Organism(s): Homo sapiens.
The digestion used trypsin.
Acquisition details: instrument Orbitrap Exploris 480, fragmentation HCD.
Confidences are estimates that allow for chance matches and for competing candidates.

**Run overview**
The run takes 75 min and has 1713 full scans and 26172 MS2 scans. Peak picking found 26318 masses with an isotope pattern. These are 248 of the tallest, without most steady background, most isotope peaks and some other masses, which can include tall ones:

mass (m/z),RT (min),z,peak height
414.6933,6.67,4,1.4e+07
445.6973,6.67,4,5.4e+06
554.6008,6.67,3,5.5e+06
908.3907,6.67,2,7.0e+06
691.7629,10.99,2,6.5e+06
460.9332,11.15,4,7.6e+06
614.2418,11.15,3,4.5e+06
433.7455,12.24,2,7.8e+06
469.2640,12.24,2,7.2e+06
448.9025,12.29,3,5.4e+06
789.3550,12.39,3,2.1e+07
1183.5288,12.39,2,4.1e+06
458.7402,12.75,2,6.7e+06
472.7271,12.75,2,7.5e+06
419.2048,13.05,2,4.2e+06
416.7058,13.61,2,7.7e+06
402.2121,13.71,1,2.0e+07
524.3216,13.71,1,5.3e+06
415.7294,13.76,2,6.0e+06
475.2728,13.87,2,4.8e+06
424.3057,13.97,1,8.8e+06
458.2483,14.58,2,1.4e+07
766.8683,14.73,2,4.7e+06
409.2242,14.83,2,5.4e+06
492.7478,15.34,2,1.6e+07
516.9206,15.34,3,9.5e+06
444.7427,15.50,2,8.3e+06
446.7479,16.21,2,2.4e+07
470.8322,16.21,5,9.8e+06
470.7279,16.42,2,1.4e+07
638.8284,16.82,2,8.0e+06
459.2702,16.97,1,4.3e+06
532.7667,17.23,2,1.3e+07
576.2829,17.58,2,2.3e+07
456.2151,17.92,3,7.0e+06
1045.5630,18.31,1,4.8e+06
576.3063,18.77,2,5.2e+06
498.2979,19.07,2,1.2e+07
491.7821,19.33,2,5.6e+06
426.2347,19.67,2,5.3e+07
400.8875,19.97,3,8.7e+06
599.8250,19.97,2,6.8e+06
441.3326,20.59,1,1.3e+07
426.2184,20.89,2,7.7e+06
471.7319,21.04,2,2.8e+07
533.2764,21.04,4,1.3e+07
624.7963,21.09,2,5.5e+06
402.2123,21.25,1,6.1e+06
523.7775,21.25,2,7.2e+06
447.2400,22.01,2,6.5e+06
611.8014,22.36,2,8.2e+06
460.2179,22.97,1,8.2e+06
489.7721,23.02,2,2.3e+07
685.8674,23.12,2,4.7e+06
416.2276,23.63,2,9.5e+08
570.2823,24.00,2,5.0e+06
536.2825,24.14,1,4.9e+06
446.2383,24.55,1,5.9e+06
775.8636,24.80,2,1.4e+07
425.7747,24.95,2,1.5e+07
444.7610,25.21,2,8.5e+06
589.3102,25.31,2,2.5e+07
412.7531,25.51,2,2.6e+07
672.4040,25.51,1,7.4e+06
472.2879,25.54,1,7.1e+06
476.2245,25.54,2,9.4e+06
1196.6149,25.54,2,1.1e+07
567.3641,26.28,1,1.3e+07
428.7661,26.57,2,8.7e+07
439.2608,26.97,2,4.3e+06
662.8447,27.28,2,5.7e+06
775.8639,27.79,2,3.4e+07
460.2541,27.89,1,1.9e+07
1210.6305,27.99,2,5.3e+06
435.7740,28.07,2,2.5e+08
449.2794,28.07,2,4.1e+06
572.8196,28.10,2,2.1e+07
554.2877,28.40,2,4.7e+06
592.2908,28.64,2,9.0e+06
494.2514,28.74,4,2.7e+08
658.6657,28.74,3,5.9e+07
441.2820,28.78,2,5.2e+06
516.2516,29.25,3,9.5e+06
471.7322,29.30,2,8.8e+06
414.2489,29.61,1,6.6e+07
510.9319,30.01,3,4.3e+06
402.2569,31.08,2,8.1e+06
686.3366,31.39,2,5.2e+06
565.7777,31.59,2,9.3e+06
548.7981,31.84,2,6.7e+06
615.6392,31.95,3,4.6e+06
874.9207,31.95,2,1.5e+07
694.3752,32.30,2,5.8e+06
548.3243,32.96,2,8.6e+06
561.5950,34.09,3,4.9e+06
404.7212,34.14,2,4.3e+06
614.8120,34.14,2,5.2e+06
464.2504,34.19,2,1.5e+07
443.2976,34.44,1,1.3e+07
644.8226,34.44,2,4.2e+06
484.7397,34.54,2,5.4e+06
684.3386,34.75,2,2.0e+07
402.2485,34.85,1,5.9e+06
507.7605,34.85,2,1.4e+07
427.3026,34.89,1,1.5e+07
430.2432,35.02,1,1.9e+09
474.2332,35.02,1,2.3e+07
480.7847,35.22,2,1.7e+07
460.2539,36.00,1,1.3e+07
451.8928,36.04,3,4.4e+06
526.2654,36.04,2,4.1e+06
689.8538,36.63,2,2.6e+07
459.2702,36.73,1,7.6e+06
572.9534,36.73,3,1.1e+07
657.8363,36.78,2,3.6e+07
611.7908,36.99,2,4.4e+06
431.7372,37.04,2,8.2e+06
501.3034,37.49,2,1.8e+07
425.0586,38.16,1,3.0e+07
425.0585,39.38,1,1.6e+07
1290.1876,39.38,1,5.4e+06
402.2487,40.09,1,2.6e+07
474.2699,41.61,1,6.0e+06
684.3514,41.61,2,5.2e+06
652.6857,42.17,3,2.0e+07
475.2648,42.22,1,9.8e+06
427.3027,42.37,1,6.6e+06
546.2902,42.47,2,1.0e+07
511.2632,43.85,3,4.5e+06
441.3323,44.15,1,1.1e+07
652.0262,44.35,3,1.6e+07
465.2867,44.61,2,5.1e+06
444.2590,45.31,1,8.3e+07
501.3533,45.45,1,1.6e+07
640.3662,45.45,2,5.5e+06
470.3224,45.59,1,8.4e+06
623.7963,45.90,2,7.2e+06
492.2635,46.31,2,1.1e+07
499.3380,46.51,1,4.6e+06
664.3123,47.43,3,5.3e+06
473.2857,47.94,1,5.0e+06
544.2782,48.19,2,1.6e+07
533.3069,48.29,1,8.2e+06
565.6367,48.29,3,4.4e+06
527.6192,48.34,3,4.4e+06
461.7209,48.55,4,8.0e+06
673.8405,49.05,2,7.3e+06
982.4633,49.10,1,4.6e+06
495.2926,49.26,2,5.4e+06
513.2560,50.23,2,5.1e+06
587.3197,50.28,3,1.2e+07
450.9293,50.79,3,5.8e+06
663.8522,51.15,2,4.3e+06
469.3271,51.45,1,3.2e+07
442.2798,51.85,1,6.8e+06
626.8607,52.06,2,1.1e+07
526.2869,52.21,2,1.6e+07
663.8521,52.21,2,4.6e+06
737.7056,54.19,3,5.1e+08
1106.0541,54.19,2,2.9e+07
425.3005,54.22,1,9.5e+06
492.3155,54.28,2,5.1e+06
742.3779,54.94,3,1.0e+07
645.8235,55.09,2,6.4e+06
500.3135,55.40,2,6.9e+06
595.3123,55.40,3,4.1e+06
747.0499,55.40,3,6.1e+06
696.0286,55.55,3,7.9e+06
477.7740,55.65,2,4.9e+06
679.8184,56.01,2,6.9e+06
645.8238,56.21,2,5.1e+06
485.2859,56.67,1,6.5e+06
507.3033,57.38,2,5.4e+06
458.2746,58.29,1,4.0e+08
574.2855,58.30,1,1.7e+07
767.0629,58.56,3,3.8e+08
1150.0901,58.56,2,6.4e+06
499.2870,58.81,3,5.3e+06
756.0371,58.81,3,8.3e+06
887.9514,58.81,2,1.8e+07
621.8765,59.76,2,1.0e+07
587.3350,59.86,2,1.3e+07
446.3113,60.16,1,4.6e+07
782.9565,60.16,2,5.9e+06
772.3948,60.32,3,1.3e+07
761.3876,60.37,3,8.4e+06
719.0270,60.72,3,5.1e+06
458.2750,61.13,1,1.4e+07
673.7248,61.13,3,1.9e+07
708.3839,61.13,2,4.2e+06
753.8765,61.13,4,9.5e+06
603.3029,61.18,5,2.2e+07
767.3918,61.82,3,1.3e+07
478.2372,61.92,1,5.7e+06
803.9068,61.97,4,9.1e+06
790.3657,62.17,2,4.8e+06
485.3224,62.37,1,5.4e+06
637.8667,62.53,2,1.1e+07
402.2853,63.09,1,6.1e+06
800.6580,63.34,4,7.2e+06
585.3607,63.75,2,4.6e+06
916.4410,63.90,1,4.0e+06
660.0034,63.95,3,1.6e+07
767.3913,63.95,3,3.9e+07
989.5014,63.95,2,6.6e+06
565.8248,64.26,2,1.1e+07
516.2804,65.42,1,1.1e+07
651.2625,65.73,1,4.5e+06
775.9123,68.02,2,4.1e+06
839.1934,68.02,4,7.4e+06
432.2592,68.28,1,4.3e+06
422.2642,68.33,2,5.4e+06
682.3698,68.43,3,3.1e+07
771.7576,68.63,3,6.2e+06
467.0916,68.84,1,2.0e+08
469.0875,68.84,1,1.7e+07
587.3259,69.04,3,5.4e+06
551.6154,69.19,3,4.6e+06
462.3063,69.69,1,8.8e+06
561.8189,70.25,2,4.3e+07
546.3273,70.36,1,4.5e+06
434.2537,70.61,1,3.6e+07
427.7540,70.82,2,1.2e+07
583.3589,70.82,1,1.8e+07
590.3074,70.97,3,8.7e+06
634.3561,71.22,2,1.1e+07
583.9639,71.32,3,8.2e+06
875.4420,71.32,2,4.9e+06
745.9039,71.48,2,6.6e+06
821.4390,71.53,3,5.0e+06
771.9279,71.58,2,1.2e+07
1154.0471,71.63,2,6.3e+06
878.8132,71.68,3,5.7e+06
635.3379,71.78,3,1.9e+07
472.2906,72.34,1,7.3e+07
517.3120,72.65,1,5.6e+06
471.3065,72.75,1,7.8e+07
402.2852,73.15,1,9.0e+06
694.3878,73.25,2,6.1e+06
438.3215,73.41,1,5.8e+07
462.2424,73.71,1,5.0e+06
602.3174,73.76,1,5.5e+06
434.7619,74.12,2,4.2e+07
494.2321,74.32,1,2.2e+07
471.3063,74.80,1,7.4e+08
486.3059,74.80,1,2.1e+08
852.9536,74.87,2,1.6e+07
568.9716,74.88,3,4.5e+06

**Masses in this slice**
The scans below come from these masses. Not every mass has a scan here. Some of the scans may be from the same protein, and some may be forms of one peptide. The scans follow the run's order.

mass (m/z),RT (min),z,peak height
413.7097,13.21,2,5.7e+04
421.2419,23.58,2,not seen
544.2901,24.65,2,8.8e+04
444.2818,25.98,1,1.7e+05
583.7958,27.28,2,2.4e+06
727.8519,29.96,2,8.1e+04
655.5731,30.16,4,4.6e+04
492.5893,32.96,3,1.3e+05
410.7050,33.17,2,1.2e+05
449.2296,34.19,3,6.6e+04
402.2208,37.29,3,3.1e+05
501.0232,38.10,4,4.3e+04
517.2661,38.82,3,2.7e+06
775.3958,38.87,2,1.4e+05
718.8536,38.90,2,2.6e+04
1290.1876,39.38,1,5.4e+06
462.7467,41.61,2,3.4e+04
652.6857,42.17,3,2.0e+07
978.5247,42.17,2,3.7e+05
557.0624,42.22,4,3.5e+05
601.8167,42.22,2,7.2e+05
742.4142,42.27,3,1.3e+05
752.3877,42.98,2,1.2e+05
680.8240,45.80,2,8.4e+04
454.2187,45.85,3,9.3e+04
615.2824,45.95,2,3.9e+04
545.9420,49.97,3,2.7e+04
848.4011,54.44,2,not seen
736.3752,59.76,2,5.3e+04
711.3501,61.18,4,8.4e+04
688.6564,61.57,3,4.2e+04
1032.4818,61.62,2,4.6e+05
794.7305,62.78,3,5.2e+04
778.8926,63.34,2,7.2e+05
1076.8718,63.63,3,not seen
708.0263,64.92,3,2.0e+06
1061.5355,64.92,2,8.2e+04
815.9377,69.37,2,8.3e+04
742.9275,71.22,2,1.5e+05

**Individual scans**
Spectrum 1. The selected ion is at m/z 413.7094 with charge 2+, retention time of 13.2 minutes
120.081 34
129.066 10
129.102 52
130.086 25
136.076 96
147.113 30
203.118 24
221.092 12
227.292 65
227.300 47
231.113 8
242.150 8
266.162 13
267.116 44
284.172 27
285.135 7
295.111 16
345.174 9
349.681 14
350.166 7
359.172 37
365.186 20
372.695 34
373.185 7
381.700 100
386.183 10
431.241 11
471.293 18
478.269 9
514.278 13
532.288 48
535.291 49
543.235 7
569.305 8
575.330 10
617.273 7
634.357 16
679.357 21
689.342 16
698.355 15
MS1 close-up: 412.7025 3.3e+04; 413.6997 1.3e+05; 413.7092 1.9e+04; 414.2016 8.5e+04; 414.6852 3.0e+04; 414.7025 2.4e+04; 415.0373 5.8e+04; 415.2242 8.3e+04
Annotated peaks: 147.11 is y1, 365.19 is y3, 478.27 is y4, 535.29 is y5, 698.36 is y6, 349.68 is y6²⁺, 129.07 is b2, 129.10 is y1-H2O, 130.09 is y1-NH3, 471.29 is y5-CH4SO, 634.36 is y6-CH4SO, 242.15 is int GLA, 136.08 is imm(Y)
Proposed peptide: GAYGLAM(+15.99)K
Est. probability: 99%
From: Tensin-1 (TNS1, Q9HBL0) (or a close relative)

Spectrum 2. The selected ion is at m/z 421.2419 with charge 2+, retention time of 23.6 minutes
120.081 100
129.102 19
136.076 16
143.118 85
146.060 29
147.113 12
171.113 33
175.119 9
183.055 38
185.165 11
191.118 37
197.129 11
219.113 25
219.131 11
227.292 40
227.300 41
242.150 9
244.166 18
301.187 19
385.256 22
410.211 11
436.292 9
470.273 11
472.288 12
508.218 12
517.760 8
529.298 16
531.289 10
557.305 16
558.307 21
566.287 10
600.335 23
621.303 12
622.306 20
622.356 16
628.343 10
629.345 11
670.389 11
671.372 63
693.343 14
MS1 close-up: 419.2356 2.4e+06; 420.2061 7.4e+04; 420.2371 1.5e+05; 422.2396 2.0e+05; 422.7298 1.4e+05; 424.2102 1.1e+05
Annotated peaks: 147.11 is y1, 244.17 is y2, 301.19 is y3, 529.30 is y5, 600.34 is y6, 671.37 is y7, 171.11 is b2, 242.15 is b3, 129.10 is y1-H2O, 143.12 is a2
Proposed peptide: GLAALDGPK
Est. probability: 99%
From: Cytochrome P450 4X1 (CYP4X1, Q8N118)

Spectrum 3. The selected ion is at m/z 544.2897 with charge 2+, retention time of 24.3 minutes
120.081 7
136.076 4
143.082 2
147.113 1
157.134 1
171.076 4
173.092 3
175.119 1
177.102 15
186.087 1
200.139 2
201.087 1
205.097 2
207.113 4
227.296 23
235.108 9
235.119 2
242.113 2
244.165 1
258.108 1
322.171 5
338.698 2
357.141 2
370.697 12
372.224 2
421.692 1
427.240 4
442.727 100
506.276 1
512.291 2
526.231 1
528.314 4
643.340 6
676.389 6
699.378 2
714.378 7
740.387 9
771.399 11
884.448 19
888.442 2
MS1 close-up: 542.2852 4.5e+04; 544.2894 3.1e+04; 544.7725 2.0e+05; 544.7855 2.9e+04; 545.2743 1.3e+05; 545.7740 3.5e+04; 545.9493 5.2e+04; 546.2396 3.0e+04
Annotated peaks: 175.12 is y1, 506.28 is y4, 643.34 is y5, 322.17 is y5²⁺, 740.39 is y6, 370.70 is y6²⁺, 427.24 is y7²⁺, 235.11 is b2, 676.39 is y6-CH4SO, 338.70 is y6-CH4SO²⁺, 207.11 is a2, 512.29 is precursor-CH4SO²⁺, 136.08 is imm(Y)
Proposed peptide: YALPHAIM(+15.99)R
Est. probability: 99%
From: Actin, aortic smooth muscle (ACTA2, P62736) (or a close relative)

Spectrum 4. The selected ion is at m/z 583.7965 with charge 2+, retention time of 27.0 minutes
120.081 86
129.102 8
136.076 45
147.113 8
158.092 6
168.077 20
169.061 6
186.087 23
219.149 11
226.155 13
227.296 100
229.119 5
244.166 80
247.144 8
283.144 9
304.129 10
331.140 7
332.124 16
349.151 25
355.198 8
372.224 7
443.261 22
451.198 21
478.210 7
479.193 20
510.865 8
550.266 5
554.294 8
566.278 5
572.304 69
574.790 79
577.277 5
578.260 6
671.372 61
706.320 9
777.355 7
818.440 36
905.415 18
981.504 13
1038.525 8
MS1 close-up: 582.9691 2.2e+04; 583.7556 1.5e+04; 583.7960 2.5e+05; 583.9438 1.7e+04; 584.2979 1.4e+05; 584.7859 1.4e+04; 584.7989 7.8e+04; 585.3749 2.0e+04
Annotated peaks: 147.11 is y1, 244.17 is y2, 372.22 is y3, 443.26 is y4, 572.30 is y5, 671.37 is y6, 818.44 is y7, 981.50 is y8, 1038.53 is y9, 186.09 is b2, 349.15 is b3, 129.10 is y1-H2O, 226.16 is y2-H2O, 355.20 is y3-NH3, 554.29 is y5-H2O, 168.08 is b2-H2O, 169.06 is b2-NH3, 331.14 is b3-H2O, 332.12 is b3-NH3, 478.21 is b4-H2O, 479.19 is b4-NH3, 577.28 is b5-H2O, 578.26 is b5-NH3, 706.32 is b6-H2O, 777.36 is b7-H2O, 905.42 is b8-H2O, 158.09 is a2, 574.79 is precursor-H2O²⁺, 219.15 is int FV-CO, 229.12 is int VE, 247.14 is int FV, 120.08 is imm(F), 136.08 is imm(Y)
Proposed peptide: QGYFVEAQPK
Est. probability: 99%
From: Serum amyloid P-component (APCS, P02743)

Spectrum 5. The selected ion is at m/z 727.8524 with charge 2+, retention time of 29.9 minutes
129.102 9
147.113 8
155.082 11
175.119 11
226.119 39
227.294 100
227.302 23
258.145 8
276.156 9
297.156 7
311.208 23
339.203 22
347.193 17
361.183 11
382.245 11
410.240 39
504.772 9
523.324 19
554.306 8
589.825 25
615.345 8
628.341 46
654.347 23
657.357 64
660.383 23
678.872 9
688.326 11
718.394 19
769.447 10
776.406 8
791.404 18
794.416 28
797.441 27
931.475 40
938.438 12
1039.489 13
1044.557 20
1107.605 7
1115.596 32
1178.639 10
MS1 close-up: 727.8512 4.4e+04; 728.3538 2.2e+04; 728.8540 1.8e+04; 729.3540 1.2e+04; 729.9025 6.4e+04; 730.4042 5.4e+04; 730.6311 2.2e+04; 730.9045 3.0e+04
Annotated peaks: 175.12 is y1, 361.18 is y3, 628.34 is y6, 791.40 is y7, 938.44 is y8, 1039.49 is y9, 258.15 is b3, 297.16 is b4-H2O
Proposed peptide: LSGGTTM(+15.99)YPGIADR
Est. probability: 99%
From: Actin, aortic smooth muscle (ACTA2, P62736) (or a close relative)

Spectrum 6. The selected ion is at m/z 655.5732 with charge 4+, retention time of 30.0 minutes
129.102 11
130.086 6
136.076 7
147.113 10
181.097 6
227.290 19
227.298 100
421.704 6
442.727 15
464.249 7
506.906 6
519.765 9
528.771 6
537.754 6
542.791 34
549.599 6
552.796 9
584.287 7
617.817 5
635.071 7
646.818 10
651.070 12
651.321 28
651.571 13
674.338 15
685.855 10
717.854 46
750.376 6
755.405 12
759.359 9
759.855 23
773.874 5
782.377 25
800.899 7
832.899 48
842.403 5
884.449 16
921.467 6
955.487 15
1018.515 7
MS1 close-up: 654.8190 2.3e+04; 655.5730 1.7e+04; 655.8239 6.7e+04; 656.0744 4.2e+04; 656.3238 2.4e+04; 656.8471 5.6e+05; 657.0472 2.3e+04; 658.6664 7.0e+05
Annotated peaks: 147.11 is y1, 552.80 is y10²⁺, 674.34 is y12²⁺, 717.85 is y13²⁺, 782.38 is y14²⁺, 832.90 is y15²⁺, 755.41 is b6, 884.45 is b7, 442.73 is b7²⁺, 955.49 is b8, 528.77 is b9²⁺, 129.10 is y1-H2O, 130.09 is y1-NH3, 685.86 is y13-CH4SO²⁺, 750.38 is y14-CH4SO²⁺, 800.90 is y15-CH4SO²⁺, 519.77 is b9-H2O²⁺, 584.29 is b10-H2O²⁺, 651.07 is precursor-H2O⁴⁺, 651.32 is precursor-NH3⁴⁺, 651.57 is precursor-NH3⁴⁺ M+1
Proposed peptide: LQRELDEATESNEAM(+15.99)GREVNALK
Est. probability: 90%
From: Myosin-11 (MYH11, P35749)

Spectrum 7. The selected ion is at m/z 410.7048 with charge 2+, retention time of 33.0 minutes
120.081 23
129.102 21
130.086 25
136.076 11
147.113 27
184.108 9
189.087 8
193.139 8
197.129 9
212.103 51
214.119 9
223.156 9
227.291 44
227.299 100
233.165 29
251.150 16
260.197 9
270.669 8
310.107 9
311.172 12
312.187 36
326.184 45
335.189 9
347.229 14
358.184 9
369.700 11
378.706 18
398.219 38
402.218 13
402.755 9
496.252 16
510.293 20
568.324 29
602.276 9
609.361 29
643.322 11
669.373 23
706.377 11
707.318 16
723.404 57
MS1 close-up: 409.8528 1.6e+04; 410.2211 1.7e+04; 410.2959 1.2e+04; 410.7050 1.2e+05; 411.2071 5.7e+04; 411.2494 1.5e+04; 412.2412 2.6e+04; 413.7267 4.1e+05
Annotated peaks: 310.11 is y3, 707.32 is y6, 398.22 is b3, 568.32 is b5, 358.18 is b6²⁺, 189.09 is y2-CH4SO, 496.25 is y5-CH4SO, 643.32 is y6-CH4SO, 233.17 is a2, 378.71 is precursor-CH4SO²⁺, 120.08 is imm(F)
Proposed peptide: LFHLGM(+15.99)S
Est. probability: 99%
From: Sulfide:quinone oxidoreductase, mitochondrial (SQOR, Q9Y6N5)

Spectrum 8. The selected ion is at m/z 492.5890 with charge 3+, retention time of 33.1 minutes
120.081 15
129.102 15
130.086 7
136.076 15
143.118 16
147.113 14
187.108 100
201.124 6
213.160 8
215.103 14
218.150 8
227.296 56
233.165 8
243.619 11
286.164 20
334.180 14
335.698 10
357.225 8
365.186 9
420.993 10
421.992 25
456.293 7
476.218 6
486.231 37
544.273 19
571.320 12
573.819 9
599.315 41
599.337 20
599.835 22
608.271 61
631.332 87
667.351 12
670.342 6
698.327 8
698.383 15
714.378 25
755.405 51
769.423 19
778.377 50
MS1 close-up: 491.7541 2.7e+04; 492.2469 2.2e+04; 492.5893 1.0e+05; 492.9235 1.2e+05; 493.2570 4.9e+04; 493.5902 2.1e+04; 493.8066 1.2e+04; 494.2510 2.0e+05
Annotated peaks: 147.11 is y1, 218.15 is y2, 365.19 is y3, 608.27 is y5, 778.38 is y7, 573.82 is y10²⁺, 631.33 is y11²⁺, 215.10 is b2, 486.23 is b4, 243.62 is b4²⁺, 599.32 is b5, 698.38 is b6, 755.41 is b7, 129.10 is y1-H2O, 130.09 is y1-NH3, 201.12 is y2-NH3, 476.22 is y4-NH3, 544.27 is y5-CH4SO, 714.38 is y7-CH4SO, 599.34 is y11-CH4SO²⁺, 187.11 is a2, 571.32 is a5, 213.16 is int IV, 599.84 is y11-CH4SO²⁺ M+1
Proposed peptide: DVDRIVGLDQM(+15.99)AK
Est. probability: 99%
From: Myosin-11 (MYH11, P35749)

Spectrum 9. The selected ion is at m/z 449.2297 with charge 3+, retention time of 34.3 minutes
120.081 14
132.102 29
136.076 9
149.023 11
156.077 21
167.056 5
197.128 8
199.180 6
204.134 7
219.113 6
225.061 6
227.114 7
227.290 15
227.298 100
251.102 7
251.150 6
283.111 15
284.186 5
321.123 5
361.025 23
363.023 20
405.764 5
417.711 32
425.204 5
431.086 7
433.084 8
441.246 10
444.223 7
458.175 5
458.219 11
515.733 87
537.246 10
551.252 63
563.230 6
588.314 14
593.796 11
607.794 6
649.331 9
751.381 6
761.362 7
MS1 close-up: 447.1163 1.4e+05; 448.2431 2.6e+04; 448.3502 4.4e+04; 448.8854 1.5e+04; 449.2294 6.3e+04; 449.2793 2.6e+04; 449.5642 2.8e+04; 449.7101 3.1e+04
Annotated peaks: 132.10 is y1, 649.33 is b5, 458.22 is b7²⁺, 515.73 is b8²⁺, 551.25 is b9²⁺, 607.79 is b10²⁺, 136.08 is imm(Y)
Proposed peptide: YRTIDEHDAII
Est. probability: 99%
From: Porimin (TMEM123, Q8N131)

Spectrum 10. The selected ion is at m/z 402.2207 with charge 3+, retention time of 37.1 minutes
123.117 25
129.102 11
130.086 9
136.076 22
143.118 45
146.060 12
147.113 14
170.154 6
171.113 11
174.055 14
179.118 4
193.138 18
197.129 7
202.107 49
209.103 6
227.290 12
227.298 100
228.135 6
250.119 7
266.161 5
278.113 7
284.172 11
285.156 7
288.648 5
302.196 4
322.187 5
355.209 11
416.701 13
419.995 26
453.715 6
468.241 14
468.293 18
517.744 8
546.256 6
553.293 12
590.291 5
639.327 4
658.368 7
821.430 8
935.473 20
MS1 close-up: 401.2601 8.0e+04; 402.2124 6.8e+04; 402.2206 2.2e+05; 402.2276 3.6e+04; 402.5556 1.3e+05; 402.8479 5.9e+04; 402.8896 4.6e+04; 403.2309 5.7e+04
Annotated peaks: 147.11 is y1, 284.17 is y2, 355.21 is y3, 468.29 is y4, 658.37 is y5, 821.43 is y6, 935.47 is y7, 468.24 is y7²⁺, 553.29 is y9²⁺, 130.09 is y1-NH3, 266.16 is y2-H2O, 129.10 is a2, 285.16 is int GIN, 322.19 is int LAH, 136.08 is imm(Y)
Proposed peptide: VGINYW(+3.99)LAHK
Est. probability: 90%
From: Alpha-lactalbumin (LALBA, P00711, Bos taurus), a common contaminant

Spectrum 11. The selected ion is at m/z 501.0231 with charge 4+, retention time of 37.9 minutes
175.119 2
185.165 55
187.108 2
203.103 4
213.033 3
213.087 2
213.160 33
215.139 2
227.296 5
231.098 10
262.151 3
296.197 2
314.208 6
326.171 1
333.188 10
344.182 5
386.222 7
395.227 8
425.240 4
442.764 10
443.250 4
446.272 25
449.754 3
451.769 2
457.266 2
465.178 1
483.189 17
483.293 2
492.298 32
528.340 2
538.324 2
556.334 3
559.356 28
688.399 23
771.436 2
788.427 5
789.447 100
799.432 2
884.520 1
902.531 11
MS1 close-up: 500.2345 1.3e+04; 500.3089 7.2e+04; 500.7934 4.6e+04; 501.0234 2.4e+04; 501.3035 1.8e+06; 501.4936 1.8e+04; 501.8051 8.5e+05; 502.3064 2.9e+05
Annotated peaks: 175.12 is y1
Proposed peptide: M(+15.99)HLEEDRHLGILGPVIR
Est. probability: 45%
Alternative assignments: SGNVLEEAKTWLNIALSR (15%)
Another sequence also explains some of the peaks.
From: Hephaestin (HEPH, Q9BQS7), if the peptide is right
Another precursor seems to contribute: VLTEIIASR, 2+, precursor 501.30. Ions: 213.16 is b2, 262.15 is y2, 314.21 is b3, 333.19 is y3, 443.25 is b4, 446.27 is y4, 556.33 is b5, 559.36 is y5, 688.40 is y6, 789.45 is y7, 902.53 is y8

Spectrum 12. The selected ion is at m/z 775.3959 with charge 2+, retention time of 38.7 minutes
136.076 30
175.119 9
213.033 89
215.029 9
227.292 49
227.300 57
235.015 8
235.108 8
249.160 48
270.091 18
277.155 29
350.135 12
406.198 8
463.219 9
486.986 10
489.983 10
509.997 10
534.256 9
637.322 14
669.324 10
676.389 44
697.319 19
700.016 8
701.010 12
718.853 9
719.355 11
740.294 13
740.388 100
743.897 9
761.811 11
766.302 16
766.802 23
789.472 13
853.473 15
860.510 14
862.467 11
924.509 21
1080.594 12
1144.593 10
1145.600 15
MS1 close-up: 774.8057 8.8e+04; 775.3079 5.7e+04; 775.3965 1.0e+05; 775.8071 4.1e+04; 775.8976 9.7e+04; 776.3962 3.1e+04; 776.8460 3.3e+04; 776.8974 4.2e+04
Compared with scan 3, this peptide measures about 462.21 Da heavier. Recurring here: that scan's y1 and y6. Shifted by that mass: that scan's b2 to 697.32 (b6 here).
Annotated peaks: 175.12 is y1, 740.39 is y6, 853.47 is y7, 924.51 is y8, 1144.59 is y10, 637.32 is y11²⁺, 718.85 is y12²⁺, 277.16 is b2, 406.20 is b3, 463.22 is b4, 697.32 is b6, 676.39 is y6-CH4SO, 789.47 is y7-CH4SO, 860.51 is y8-CH4SO, 1080.59 is y10-CH4SO, 249.16 is a2, 669.32 is a6, 350.14 is int YEG, 136.08 is imm(Y), 719.36 is y12²⁺ M+1
Proposed peptide: IYEGYALPHAIM(+15.99)R
Est. probability: 85%
Alternative assignments: IYEGYALP(+15.99)HAIMR (10%)
The site of the modification is ambiguous.
From: Actin, aortic smooth muscle (ACTA2, P62736) (or a close relative)

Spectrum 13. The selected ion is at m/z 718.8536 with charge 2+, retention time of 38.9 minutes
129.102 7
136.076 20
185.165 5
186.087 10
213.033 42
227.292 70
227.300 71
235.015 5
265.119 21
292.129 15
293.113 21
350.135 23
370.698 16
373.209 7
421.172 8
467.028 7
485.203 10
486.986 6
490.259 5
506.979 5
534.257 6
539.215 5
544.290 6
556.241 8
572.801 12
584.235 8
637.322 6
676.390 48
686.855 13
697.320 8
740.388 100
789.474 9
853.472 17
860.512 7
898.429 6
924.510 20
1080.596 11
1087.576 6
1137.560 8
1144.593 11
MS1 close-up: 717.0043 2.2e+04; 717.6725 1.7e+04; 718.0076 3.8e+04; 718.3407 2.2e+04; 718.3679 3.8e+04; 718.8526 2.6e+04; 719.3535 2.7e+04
Against scan 12, this peptide measures about 113.08 Da lighter. Recurring here: that scan's y6, y7, y8, y10 and y11²⁺. Shifted by that mass: that scan's b3 to 293.11 (b2 here), b4 to 350.14 (b3 here), b6 to 584.24 (b5 here).
Annotated peaks: 740.39 is y6, 370.70 is y6²⁺, 853.47 is y7, 924.51 is y8, 1087.58 is y9, 544.29 is y9²⁺, 1144.59 is y10, 572.80 is y10²⁺, 637.32 is y11²⁺, 293.11 is b2, 350.14 is b3, 584.24 is b5, 697.32 is b6, 676.39 is y6-CH4SO, 789.47 is y7-CH4SO, 860.51 is y8-CH4SO, 1080.60 is y10-CH4SO, 265.12 is a2, 556.24 is a5, 686.86 is precursor-CH4SO²⁺, 292.13 is int GYA, 421.17 is int EGYA, 136.08 is imm(Y)
Proposed peptide: YEGYALPHAIM(+15.99)R
Est. probability: 85%
Alternative assignments: YEGYALP(+15.99)HAIMR (10%)
The site of the modification is ambiguous.
From: Actin, aortic smooth muscle (ACTA2, P62736) (or a close relative)

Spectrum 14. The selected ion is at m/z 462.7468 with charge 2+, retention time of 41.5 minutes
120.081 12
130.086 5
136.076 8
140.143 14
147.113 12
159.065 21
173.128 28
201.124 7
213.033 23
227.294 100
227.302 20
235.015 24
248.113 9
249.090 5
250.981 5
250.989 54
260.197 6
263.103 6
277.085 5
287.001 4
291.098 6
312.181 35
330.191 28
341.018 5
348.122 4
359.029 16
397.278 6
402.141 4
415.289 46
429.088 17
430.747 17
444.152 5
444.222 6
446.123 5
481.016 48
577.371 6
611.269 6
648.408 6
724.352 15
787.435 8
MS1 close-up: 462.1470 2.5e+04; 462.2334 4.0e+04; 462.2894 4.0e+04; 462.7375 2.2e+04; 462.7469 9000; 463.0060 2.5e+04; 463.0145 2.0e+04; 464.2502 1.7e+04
Annotated peaks: 147.11 is y1, 260.20 is y2, 577.37 is y5, 648.41 is y6, 277.09 is b2, 348.12 is b3, 130.09 is y1-NH3, 249.09 is a2, 430.75 is precursor-CH4SO²⁺, 120.08 is imm(F)
Proposed peptide: M(+15.99)EALGFLK
Est. probability: 90%
From: Thromboxane-A synthase (TBXAS1, P24557)

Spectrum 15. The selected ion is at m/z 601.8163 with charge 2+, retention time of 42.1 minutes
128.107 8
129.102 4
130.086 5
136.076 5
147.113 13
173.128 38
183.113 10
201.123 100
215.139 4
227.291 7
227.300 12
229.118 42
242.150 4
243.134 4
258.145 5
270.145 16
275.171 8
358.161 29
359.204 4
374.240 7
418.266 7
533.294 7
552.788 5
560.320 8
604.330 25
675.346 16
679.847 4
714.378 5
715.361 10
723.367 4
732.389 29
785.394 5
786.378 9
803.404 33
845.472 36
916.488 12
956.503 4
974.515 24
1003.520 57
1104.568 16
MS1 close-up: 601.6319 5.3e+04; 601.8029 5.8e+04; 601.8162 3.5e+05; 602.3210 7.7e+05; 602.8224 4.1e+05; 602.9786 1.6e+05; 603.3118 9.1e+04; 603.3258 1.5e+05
Annotated peaks: 147.11 is y1, 418.27 is y4, 533.29 is y5, 604.33 is y6, 732.39 is y7, 845.47 is y8, 974.52 is y9, 229.12 is b2, 358.16 is b3, 129.10 is y1-H2O, 130.09 is y1-NH3, 258.15 is y5-H2O²⁺, 714.38 is y7-H2O, 715.36 is y7-NH3, 956.50 is y9-H2O, 201.12 is a2, 215.14 is int LE-CO, 242.15 is int LQ, 243.13 is int LE
Proposed peptide: DLELQADSAIK
Est. probability: 99%
From: Myosin-11 (MYH11, P35749)
Another precursor seems to contribute: VTSIQDWVQK, 2+, precursor 602.32. Ions: 275.17 is y2, 374.24 is y3, 560.32 is y4, 675.35 is y5, 803.40 is y6, 916.49 is y7, 1003.52 is y8, 1104.57 is y9

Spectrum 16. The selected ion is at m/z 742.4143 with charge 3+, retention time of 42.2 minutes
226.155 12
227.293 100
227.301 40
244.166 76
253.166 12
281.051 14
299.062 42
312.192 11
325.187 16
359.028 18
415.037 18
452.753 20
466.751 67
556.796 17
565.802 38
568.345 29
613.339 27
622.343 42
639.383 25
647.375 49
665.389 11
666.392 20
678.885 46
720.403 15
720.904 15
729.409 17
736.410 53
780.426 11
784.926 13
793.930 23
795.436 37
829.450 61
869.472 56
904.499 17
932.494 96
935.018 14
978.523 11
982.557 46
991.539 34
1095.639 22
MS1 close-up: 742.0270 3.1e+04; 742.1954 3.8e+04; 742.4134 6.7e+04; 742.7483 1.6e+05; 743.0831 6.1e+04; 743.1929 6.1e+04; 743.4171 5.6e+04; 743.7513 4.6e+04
Annotated peaks: 244.17 is y2, 568.35 is y5, 639.38 is y6, 869.47 is y8, 982.56 is y9, 1095.64 is y10, 647.38 is y12²⁺, 780.43 is y14²⁺, 978.52 is y18²⁺, 666.39 is b6, 795.44 is b7, 932.49 is b8, 466.75 is b8²⁺, 565.80 is b10²⁺, 622.34 is b11²⁺, 678.89 is b12²⁺, 729.41 is b13²⁺, 793.93 is b14²⁺, 829.45 is b15²⁺, 991.54 is b18²⁺, 226.16 is y2-H2O, 253.17 is b2-NH3, 325.19 is b6-NH3²⁺, 556.80 is b10-H2O²⁺, 613.34 is b11-H2O²⁺, 720.40 is b13-H2O²⁺, 784.93 is b14-H2O²⁺, 904.50 is a8, 736.41 is precursor-H2O³⁺, 312.19 is int PTL, 720.90 is b13-H2O²⁺ M+1
Proposed peptide: LRVAPEEHPTLLTEAPLNPK
Est. probability: 99%
From: Actin, aortic smooth muscle (ACTA2, P62736) (or a close relative)

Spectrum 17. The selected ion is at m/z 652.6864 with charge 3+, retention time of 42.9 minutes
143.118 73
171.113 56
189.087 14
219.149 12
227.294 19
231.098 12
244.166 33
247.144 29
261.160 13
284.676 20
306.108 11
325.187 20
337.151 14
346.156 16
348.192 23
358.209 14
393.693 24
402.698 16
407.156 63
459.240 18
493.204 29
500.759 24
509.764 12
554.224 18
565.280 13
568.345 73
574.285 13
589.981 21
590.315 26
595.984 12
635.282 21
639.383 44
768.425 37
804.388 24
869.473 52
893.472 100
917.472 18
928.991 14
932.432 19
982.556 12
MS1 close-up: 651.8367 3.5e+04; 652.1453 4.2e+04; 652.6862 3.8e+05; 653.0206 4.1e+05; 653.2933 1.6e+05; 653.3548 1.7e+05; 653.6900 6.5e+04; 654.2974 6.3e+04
Compared with scan 16, this peptide measures about 269.18 Da lighter. The peaks in common include that scan's y2, y5, y6, y8 and y9.
Annotated peaks: 244.17 is y2, 358.21 is y3, 568.35 is y5, 284.68 is y5²⁺, 639.38 is y6, 768.43 is y7, 869.47 is y8, 982.56 is y9, 893.47 is y16²⁺, 595.98 is y16³⁺, 928.99 is y17²⁺, 171.11 is b2, 143.12 is a2, 231.10 is int TE, 325.19 is int PLN, 493.20 is int PEEH
Proposed peptide: VAPEEHPTLLTEAPLNPK
Est. probability: 99%
From: Actin, aortic smooth muscle (ACTA2, P62736) (or a close relative)

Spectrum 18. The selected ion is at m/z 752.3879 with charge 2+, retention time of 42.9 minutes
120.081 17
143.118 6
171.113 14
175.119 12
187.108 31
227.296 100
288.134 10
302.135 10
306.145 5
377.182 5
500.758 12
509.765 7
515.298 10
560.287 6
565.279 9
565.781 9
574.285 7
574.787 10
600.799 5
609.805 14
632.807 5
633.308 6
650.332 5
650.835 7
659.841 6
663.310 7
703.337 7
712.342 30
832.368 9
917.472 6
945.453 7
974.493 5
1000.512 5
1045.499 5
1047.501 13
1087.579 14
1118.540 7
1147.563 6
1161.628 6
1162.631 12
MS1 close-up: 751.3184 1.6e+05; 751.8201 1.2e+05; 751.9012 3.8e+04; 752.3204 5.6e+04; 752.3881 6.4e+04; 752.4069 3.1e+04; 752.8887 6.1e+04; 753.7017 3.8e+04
Annotated peaks: 187.11 is y2, 171.11 is b2, 663.31 is b6, 974.49 is b9, 1087.58 is b10, 609.81 is y11-H2O²⁺, 650.33 is b12-H2O²⁺, 143.12 is a2, 302.14 is int TEA, 650.84 is b12-H2O²⁺ M+1
Proposed peptide: VAPEEHPTLLTEAP
Est. probability: 85%
From: Actin, aortic smooth muscle (ACTA2, P62736) (or a close relative)

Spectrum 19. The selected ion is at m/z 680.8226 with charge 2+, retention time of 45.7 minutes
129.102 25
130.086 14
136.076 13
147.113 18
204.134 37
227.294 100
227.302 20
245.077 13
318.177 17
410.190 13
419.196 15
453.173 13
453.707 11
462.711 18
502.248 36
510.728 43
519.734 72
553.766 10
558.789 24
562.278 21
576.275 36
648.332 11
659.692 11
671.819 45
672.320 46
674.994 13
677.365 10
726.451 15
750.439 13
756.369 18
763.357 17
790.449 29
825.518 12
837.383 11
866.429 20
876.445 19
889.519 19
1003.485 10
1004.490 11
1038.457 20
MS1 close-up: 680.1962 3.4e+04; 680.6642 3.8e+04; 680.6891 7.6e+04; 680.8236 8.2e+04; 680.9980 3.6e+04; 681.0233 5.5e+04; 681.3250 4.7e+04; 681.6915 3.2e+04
Annotated peaks: 147.11 is y1, 204.13 is y2, 866.43 is y8, 1003.49 is y9, 502.25 is y9²⁺, 558.79 is y10²⁺, 245.08 is b2, 129.10 is y1-H2O, 130.09 is y1-NH3, 671.82 is precursor-H2O²⁺, 672.32 is precursor-H2O²⁺ M+1, 1004.49 is y9 M+1
Proposed peptide: EDLHDM(+31.99)LASLGK
Est. probability: 40%
From: Myosin regulatory light polypeptide 9 (MYL9, P24844) (or a close relative), if the peptide is right

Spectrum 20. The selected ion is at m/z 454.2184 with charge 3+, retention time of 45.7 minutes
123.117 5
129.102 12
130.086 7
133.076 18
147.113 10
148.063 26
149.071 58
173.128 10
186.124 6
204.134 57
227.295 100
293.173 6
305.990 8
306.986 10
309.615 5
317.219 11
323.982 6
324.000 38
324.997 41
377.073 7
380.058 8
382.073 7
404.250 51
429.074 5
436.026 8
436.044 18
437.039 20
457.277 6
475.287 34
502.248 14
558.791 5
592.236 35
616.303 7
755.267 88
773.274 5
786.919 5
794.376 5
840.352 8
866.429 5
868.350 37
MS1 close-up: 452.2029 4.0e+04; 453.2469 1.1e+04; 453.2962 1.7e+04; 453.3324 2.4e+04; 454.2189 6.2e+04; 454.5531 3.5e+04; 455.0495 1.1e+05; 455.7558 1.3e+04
Annotated peaks: 147.11 is y1, 204.13 is y2, 317.22 is y3, 404.25 is y4, 475.29 is y5, 866.43 is y8, 502.25 is y9²⁺, 558.79 is y10²⁺, 616.30 is y11²⁺, 773.27 is b6, 129.10 is y1-H2O, 130.09 is y1-NH3, 186.12 is y2-H2O, 457.28 is y5-H2O, 592.24 is b5-H2O, 755.27 is b6-H2O, 868.35 is b7-H2O
Proposed peptide: EDLHDM(+31.99)LASLGK
Est. probability: 90%
From: Myosin regulatory light polypeptide 9 (MYL9, P24844) (or a close relative)

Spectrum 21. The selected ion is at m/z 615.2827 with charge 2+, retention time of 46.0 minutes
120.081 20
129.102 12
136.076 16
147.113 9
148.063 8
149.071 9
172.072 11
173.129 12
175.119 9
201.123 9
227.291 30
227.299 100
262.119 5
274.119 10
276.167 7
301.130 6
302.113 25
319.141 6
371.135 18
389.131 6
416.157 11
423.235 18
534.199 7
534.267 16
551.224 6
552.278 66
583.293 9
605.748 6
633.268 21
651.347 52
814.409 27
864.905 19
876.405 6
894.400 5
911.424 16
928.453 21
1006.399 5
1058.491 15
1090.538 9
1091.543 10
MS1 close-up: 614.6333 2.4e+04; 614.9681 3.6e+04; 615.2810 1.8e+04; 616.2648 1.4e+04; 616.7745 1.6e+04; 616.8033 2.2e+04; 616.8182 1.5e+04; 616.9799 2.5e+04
Annotated peaks: 175.12 is y1, 276.17 is y2, 423.24 is y3, 552.28 is y4, 651.35 is y5, 814.41 is y6, 911.42 is y7, 1058.49 is y8, 172.07 is b2, 319.14 is b3, 416.16 is b4, 534.27 is y4-H2O, 894.40 is y7-NH3, 301.13 is b3-H2O, 302.11 is b3-NH3, 262.12 is int NF, 120.08 is imm(F), 136.08 is imm(Y)
Proposed peptide: GNFN(-17.03)YVEFTR
Est. probability: 75%
From: Myosin regulatory light polypeptide 9 (MYL9, P24844), if the peptide is right

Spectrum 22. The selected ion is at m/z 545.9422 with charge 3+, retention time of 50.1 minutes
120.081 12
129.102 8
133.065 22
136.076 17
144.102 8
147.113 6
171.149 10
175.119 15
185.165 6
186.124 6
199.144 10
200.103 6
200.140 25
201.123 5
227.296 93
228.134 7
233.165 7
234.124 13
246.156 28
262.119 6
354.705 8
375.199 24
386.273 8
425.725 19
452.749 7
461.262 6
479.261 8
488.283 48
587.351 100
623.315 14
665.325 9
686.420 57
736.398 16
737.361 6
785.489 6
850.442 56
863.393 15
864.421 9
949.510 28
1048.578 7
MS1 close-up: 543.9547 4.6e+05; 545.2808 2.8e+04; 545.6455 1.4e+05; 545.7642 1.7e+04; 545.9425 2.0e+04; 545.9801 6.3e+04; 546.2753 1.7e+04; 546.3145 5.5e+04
Annotated peaks: 147.11 is y1, 479.26 is y4, 665.33 is y6, 864.42 is y8, 262.12 is b2, 375.20 is b3, 129.10 is y1-H2O, 200.14 is y2-H2O, 201.12 is y2-NH3, 234.12 is a2, 120.08 is imm(F)
Proposed peptide: NFINSPVAQADW(+3.99)AAK
Est. probability: 40%
From: Myosin-11 (MYH11, P35749), if the peptide is right

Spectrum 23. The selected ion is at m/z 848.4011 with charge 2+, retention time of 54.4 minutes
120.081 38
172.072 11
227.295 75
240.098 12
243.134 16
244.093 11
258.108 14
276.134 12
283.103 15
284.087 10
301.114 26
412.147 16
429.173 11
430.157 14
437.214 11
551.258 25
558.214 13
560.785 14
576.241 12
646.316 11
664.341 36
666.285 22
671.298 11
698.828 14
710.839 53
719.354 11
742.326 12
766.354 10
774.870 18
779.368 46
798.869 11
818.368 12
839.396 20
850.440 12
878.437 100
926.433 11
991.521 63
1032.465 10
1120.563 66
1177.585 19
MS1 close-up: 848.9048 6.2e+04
Annotated peaks: no ion series assigned
Proposed peptide: no reliable match

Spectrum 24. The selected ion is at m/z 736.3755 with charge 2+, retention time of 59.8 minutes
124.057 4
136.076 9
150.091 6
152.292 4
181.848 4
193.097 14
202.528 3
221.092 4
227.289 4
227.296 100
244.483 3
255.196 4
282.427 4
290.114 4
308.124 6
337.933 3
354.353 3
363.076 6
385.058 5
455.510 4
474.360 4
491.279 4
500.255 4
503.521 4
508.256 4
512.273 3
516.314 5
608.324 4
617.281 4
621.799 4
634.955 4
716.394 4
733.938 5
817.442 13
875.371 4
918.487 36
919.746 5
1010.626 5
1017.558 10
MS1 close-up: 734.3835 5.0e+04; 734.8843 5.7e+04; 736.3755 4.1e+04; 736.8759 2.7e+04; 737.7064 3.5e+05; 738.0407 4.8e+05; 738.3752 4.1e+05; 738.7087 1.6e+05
Annotated peaks: 516.31 is y4, 716.39 is y6, 817.44 is y7, 918.49 is y8, 1017.56 is y9, 221.09 is b2, 308.12 is b3, 290.11 is b3-H2O, 193.10 is a2, 136.08 is imm(Y)
Proposed peptide: GYSFVTTAEREIV
Est. probability: 99%
From: Actin, aortic smooth muscle (ACTA2, P62736) (or a close relative)

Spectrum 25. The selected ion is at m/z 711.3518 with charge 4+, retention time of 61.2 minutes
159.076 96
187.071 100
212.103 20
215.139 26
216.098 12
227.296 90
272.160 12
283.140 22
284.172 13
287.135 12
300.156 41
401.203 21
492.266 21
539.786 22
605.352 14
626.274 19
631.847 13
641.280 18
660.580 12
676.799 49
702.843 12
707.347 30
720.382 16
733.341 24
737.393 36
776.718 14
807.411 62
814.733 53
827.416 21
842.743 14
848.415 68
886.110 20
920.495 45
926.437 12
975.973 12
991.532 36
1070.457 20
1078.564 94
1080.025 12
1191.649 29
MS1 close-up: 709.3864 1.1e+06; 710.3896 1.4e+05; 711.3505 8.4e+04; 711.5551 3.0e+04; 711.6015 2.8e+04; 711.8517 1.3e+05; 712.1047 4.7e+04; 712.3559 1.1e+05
Annotated peaks: 284.17 is y2, 492.27 is y4, 605.35 is y5, 720.38 is y6, 807.41 is y7, 920.50 is y8, 991.53 is y9, 1078.56 is y10, 539.79 is y10²⁺, 1191.65 is y11, 631.85 is y12²⁺, 737.39 is y14²⁺, 776.72 is y22³⁺, 814.73 is y23³⁺, 848.42 is y24³⁺, 886.11 is y25³⁺, 187.07 is b2, 300.16 is b3, 401.20 is b4, 926.44 is b18²⁺, 676.80 is b13-NH3²⁺, 159.08 is a2, 272.16 is a3, 212.10 is int PN, 215.14 is int LT, 216.10 is int TN, 283.14 is int PNA, 287.14 is int TNA
Proposed peptide: DALTNAVAHVDDM(+15.99)PNALSALSDLHAHK
Est. probability: 95%
From: Hemoglobin subunit alpha (HBA1, P69905) (or a close relative)

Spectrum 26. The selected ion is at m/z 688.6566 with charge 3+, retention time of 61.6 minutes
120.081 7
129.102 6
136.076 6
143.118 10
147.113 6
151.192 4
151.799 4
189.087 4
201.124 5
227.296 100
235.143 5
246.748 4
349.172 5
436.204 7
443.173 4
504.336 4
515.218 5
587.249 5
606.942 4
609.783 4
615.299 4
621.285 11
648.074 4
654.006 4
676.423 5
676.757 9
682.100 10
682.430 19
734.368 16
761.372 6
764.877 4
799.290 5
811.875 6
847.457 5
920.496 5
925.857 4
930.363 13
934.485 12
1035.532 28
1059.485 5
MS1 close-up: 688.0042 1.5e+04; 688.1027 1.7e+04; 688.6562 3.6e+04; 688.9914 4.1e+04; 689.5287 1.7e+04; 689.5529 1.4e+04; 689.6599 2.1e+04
Annotated peaks: 147.11 is y1, 349.17 is y3, 436.20 is y4, 621.29 is y6, 734.37 is y7, 847.46 is y8, 934.49 is y9, 1035.53 is y10, 587.25 is b5, 930.36 is b8, 129.10 is y1-H2O, 799.29 is b7-NH3
Proposed peptide: NM(+15.99)DPLNDNVTSLLNASSDK
Est. probability: 99%
From: Myosin-11 (MYH11, P35749)

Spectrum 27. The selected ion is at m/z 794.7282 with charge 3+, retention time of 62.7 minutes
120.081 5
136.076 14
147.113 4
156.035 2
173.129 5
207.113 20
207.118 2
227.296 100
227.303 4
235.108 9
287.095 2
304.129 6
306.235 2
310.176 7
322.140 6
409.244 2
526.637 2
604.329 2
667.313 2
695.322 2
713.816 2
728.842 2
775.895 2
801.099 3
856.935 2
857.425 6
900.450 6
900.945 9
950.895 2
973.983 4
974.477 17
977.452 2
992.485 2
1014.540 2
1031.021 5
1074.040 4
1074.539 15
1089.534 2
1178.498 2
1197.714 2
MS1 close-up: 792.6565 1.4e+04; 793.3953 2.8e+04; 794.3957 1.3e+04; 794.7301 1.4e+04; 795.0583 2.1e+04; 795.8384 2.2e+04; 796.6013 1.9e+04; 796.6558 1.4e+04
Annotated peaks: 147.11 is y1, 310.18 is y2, 409.24 is y3, 775.90 is y13²⁺, 857.43 is y14²⁺, 900.95 is y15²⁺, 974.48 is y16²⁺, 1031.02 is y17²⁺, 1074.54 is y18²⁺, 235.11 is b2, 322.14 is b3, 695.32 is b12²⁺, 304.13 is b3-H2O, 207.11 is a2, 120.08 is imm(F), 136.08 is imm(Y)
Proposed peptide: AYSLFSYN(+0.98)TQGRDNELLVYK
Est. probability: 40%
Alternative assignments: AYSLFSYNTQGRDN(+0.98)ELLVYK (35%); AYSLFSYNTQ(+0.98)GRDNELLVYK (15%)
The site of the modification is ambiguous.
From: Serum amyloid P-component (APCS, P02743)

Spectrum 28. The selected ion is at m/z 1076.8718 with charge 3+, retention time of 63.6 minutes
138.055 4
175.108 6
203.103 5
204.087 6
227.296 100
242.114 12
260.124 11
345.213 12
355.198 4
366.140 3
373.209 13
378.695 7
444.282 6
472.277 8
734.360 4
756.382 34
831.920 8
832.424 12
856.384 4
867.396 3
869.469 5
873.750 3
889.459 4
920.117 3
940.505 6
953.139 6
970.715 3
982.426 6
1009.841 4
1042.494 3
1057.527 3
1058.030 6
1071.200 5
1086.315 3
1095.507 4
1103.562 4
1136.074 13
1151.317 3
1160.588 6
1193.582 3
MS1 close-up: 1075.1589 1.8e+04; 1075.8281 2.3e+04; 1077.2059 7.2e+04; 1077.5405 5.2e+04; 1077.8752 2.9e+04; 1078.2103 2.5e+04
Annotated peaks: 756.38 is y6, 378.70 is y6²⁺, 869.47 is y7, 940.51 is y8, 1103.56 is y9, 1160.59 is y10, 831.92 is y14²⁺, 1057.53 is y18²⁺, 203.10 is b2, 260.12 is b3, 373.21 is b4, 472.28 is b5, 734.36 is b15²⁺, 832.42 is b17²⁺, 242.11 is b3-H2O, 355.20 is b4-H2O, 175.11 is a2, 345.21 is a4, 444.28 is a5, 1071.20 is precursor-NH3³⁺, 1058.03 is y18²⁺ M+1
Proposed peptide: TTGIVLDSGDGVTHNVPIYEGYALP(+15.99)HAIM(+15.99)R
Est. probability: 30%
From: Actin, aortic smooth muscle (ACTA2, P62736) (or a close relative), if the peptide is right

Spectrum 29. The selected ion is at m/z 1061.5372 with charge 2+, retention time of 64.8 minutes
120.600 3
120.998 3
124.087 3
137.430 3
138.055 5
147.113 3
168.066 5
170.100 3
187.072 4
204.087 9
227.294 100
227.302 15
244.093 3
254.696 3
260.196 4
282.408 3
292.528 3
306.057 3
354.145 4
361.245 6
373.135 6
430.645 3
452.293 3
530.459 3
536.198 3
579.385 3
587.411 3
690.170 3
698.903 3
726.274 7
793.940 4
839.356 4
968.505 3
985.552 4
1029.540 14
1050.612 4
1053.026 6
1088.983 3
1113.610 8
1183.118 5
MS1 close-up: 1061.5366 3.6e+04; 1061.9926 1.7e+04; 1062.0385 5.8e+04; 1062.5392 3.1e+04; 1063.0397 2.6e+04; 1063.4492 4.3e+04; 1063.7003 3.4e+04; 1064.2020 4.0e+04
Annotated peaks: 147.11 is y1, 260.20 is y2, 361.25 is y3, 587.41 is y5, 985.55 is y8, 1113.61 is y9, 698.90 is y12²⁺, 793.94 is y13²⁺, 968.51 is y16²⁺, 187.07 is b2, 244.09 is b3, 373.14 is b4, 536.20 is b5, 726.27 is b6, 839.36 is b7, 1029.54 is precursor-CH4SO²⁺, 1053.03 is precursor-NH3²⁺
Proposed peptide: ADGEYW(+3.99)LGLQNM(+15.99)HLLTLK
Est. probability: 85%
From: Microfibril-associated glycoprotein 4 (MFAP4, P55083)

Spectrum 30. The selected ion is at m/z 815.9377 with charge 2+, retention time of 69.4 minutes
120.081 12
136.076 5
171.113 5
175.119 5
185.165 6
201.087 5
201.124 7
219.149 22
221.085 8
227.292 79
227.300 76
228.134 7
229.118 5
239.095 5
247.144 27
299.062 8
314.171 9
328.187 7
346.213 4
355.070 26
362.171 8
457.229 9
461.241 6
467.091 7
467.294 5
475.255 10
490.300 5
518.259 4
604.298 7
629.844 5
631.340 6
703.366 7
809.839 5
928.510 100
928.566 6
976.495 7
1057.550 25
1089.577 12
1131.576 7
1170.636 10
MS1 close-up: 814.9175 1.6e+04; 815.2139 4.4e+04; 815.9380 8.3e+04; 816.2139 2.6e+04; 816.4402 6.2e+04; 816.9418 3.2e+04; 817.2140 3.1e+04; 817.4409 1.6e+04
Annotated peaks: 175.12 is y1, 518.26 is y4, 631.34 is y5, 928.51 is y8, 1057.55 is y9, 1170.64 is y10, 247.14 is b2, 346.21 is b3, 461.24 is b4, 703.37 is b6, 219.15 is a2, 328.19 is int VDL, 362.17 is int FVD, 457.23 is int VDLE, 475.26 is int FVDL, 120.08 is imm(F)
Proposed peptide: VFVDLEPTVIDEVR
Est. probability: 99%
From: Tubulin alpha-1A chain (TUBA1A, Q71U36) (or a close relative)

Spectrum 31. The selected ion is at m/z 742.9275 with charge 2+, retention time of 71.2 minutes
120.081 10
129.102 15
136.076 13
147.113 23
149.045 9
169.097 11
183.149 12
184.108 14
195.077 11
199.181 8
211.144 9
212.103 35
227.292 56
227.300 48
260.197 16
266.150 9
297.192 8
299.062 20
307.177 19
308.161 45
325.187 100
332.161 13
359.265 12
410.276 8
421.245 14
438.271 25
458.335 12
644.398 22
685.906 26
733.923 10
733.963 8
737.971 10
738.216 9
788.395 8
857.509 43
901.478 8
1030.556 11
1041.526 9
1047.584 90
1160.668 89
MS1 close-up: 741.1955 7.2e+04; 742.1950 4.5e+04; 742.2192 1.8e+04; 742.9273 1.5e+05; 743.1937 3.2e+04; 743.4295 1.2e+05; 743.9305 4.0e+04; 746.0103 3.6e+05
Annotated peaks: 147.11 is y1, 260.20 is y2, 359.27 is y3, 458.34 is y4, 644.40 is y6, 857.51 is y8, 1047.58 is y9, 1160.67 is y10, 685.91 is y12²⁺, 212.10 is b2, 325.19 is b3, 438.27 is b4, 129.10 is y1-H2O, 1030.56 is y9-NH3, 195.08 is b2-NH3, 307.18 is b3-H2O, 308.16 is b3-NH3, 421.25 is b4-NH3, 184.11 is a2, 297.19 is a3, 410.28 is a4, 733.92 is precursor-H2O²⁺, 183.15 is int PI-CO, 211.14 is int PI
Proposed peptide: NPILW(+3.99)NVADVVIK
Est. probability: 90%
From: Dolichyl-diphosphooligosaccharide--protein glycosyltransferase subunit 2 (RPN2, P04844)

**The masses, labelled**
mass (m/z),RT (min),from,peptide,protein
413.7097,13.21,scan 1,GAYGLAM(+15.99)K,TNS1 (or a close relative)
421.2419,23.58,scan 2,GLAALDGPK,CYP4X1
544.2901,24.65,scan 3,YALPHAIM(+15.99)R,ACTA2 (or a close relative)
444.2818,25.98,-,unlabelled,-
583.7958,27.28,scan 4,QGYFVEAQPK,APCS
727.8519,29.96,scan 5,LSGGTTM(+15.99)YPGIADR,ACTA2 (or a close relative)
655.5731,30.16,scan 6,LQRELDEATESNEAM(+15.99)GREVNALK,MYH11
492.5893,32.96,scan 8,DVDRIVGLDQM(+15.99)AK,MYH11
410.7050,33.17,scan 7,LFHLGM(+15.99)S,SQOR
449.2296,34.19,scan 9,YRTIDEHDAII,TMEM123
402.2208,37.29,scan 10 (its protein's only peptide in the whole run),VGINYW(+3.99)LAHK,"LALBA of Bos taurus, a contaminant (rests on one peptide)"
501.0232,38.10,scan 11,M(+15.99)HLEEDRHLGILGPVIR (only a guess),"HEPH, if the peptide is right"
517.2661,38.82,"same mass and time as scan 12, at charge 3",IYEGYALPHAIM(+15.99)R (site uncertain),ACTA2 (or a close relative)
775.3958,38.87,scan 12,IYEGYALPHAIM(+15.99)R (site uncertain),ACTA2 (or a close relative)
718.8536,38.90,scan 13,YEGYALPHAIM(+15.99)R (site uncertain),ACTA2 (or a close relative)
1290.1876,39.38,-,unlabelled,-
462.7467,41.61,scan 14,M(+15.99)EALGFLK,TBXAS1
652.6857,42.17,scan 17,VAPEEHPTLLTEAPLNPK,ACTA2 (or a close relative)
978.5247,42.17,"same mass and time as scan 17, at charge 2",VAPEEHPTLLTEAPLNPK,ACTA2 (or a close relative)
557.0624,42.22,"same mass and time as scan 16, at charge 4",LRVAPEEHPTLLTEAPLNPK,ACTA2 (or a close relative)
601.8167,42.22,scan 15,DLELQADSAIK,MYH11
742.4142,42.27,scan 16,LRVAPEEHPTLLTEAPLNPK,ACTA2 (or a close relative)
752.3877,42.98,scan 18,VAPEEHPTLLTEAP,ACTA2 (or a close relative)
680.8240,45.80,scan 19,EDLHDM(+31.99)LASLGK (only a guess),"MYL9 (or a close relative), if the peptide is right"
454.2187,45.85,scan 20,EDLHDM(+31.99)LASLGK,MYL9 (or a close relative)
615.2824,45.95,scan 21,GNFN(-17.03)YVEFTR (uncertain),"MYL9, if the peptide is right"
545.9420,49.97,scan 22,NFINSPVAQADW(+3.99)AAK (only a guess),"MYH11, if the peptide is right"
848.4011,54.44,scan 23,unlabelled,-
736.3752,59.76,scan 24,GYSFVTTAEREIV,ACTA2 (or a close relative)
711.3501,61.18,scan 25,DALTNAVAHVDDM(+15.99)PNALSALSDLHAHK,HBA1 (or a close relative)
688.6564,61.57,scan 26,NM(+15.99)DPLNDNVTSLLNASSDK,MYH11
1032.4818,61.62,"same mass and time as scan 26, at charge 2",NM(+15.99)DPLNDNVTSLLNASSDK,MYH11
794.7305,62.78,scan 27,AYSLFSYN(+0.98)TQGRDNELLVYK (site uncertain),APCS
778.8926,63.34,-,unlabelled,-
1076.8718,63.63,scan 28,TTGIVLDSGDGVTHNVPIYEGYALP(+15.99)HAIM(+15.99)R (only a guess),"ACTA2 (or a close relative), if the peptide is right"
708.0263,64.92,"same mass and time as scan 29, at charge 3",ADGEYW(+3.99)LGLQNM(+15.99)HLLTLK,MFAP4
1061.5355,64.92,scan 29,ADGEYW(+3.99)LGLQNM(+15.99)HLLTLK,MFAP4
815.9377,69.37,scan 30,VFVDLEPTVIDEVR,TUBA1A (or a close relative)
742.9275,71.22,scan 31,NPILW(+3.99)NVADVVIK,RPN2

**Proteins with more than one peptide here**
- Scans 3, 5, 12, 13, 16, 17, 18 and 24: 8 peptides of Actin, aortic smooth muscle (ACTA2, P62736). These scans cover residues 96-115, 167-179, 199-211 and 301-314 of its 377 residues. Each could also come from a close relative. Scan 28 may belong here too.
- Scans 4 and 27: 2 peptides of Serum amyloid P-component (APCS, P02743). These scans cover residues 65-84 and 140-149 of its 223 residues.
- Scans 6, 8, 15 and 26: 4 peptides of Myosin-11 (MYH11, P35749). These scans cover residues 595-613, 621-633, 1628-1638 and 1903-1925 of its 1972 residues. Scan 22 may belong here too.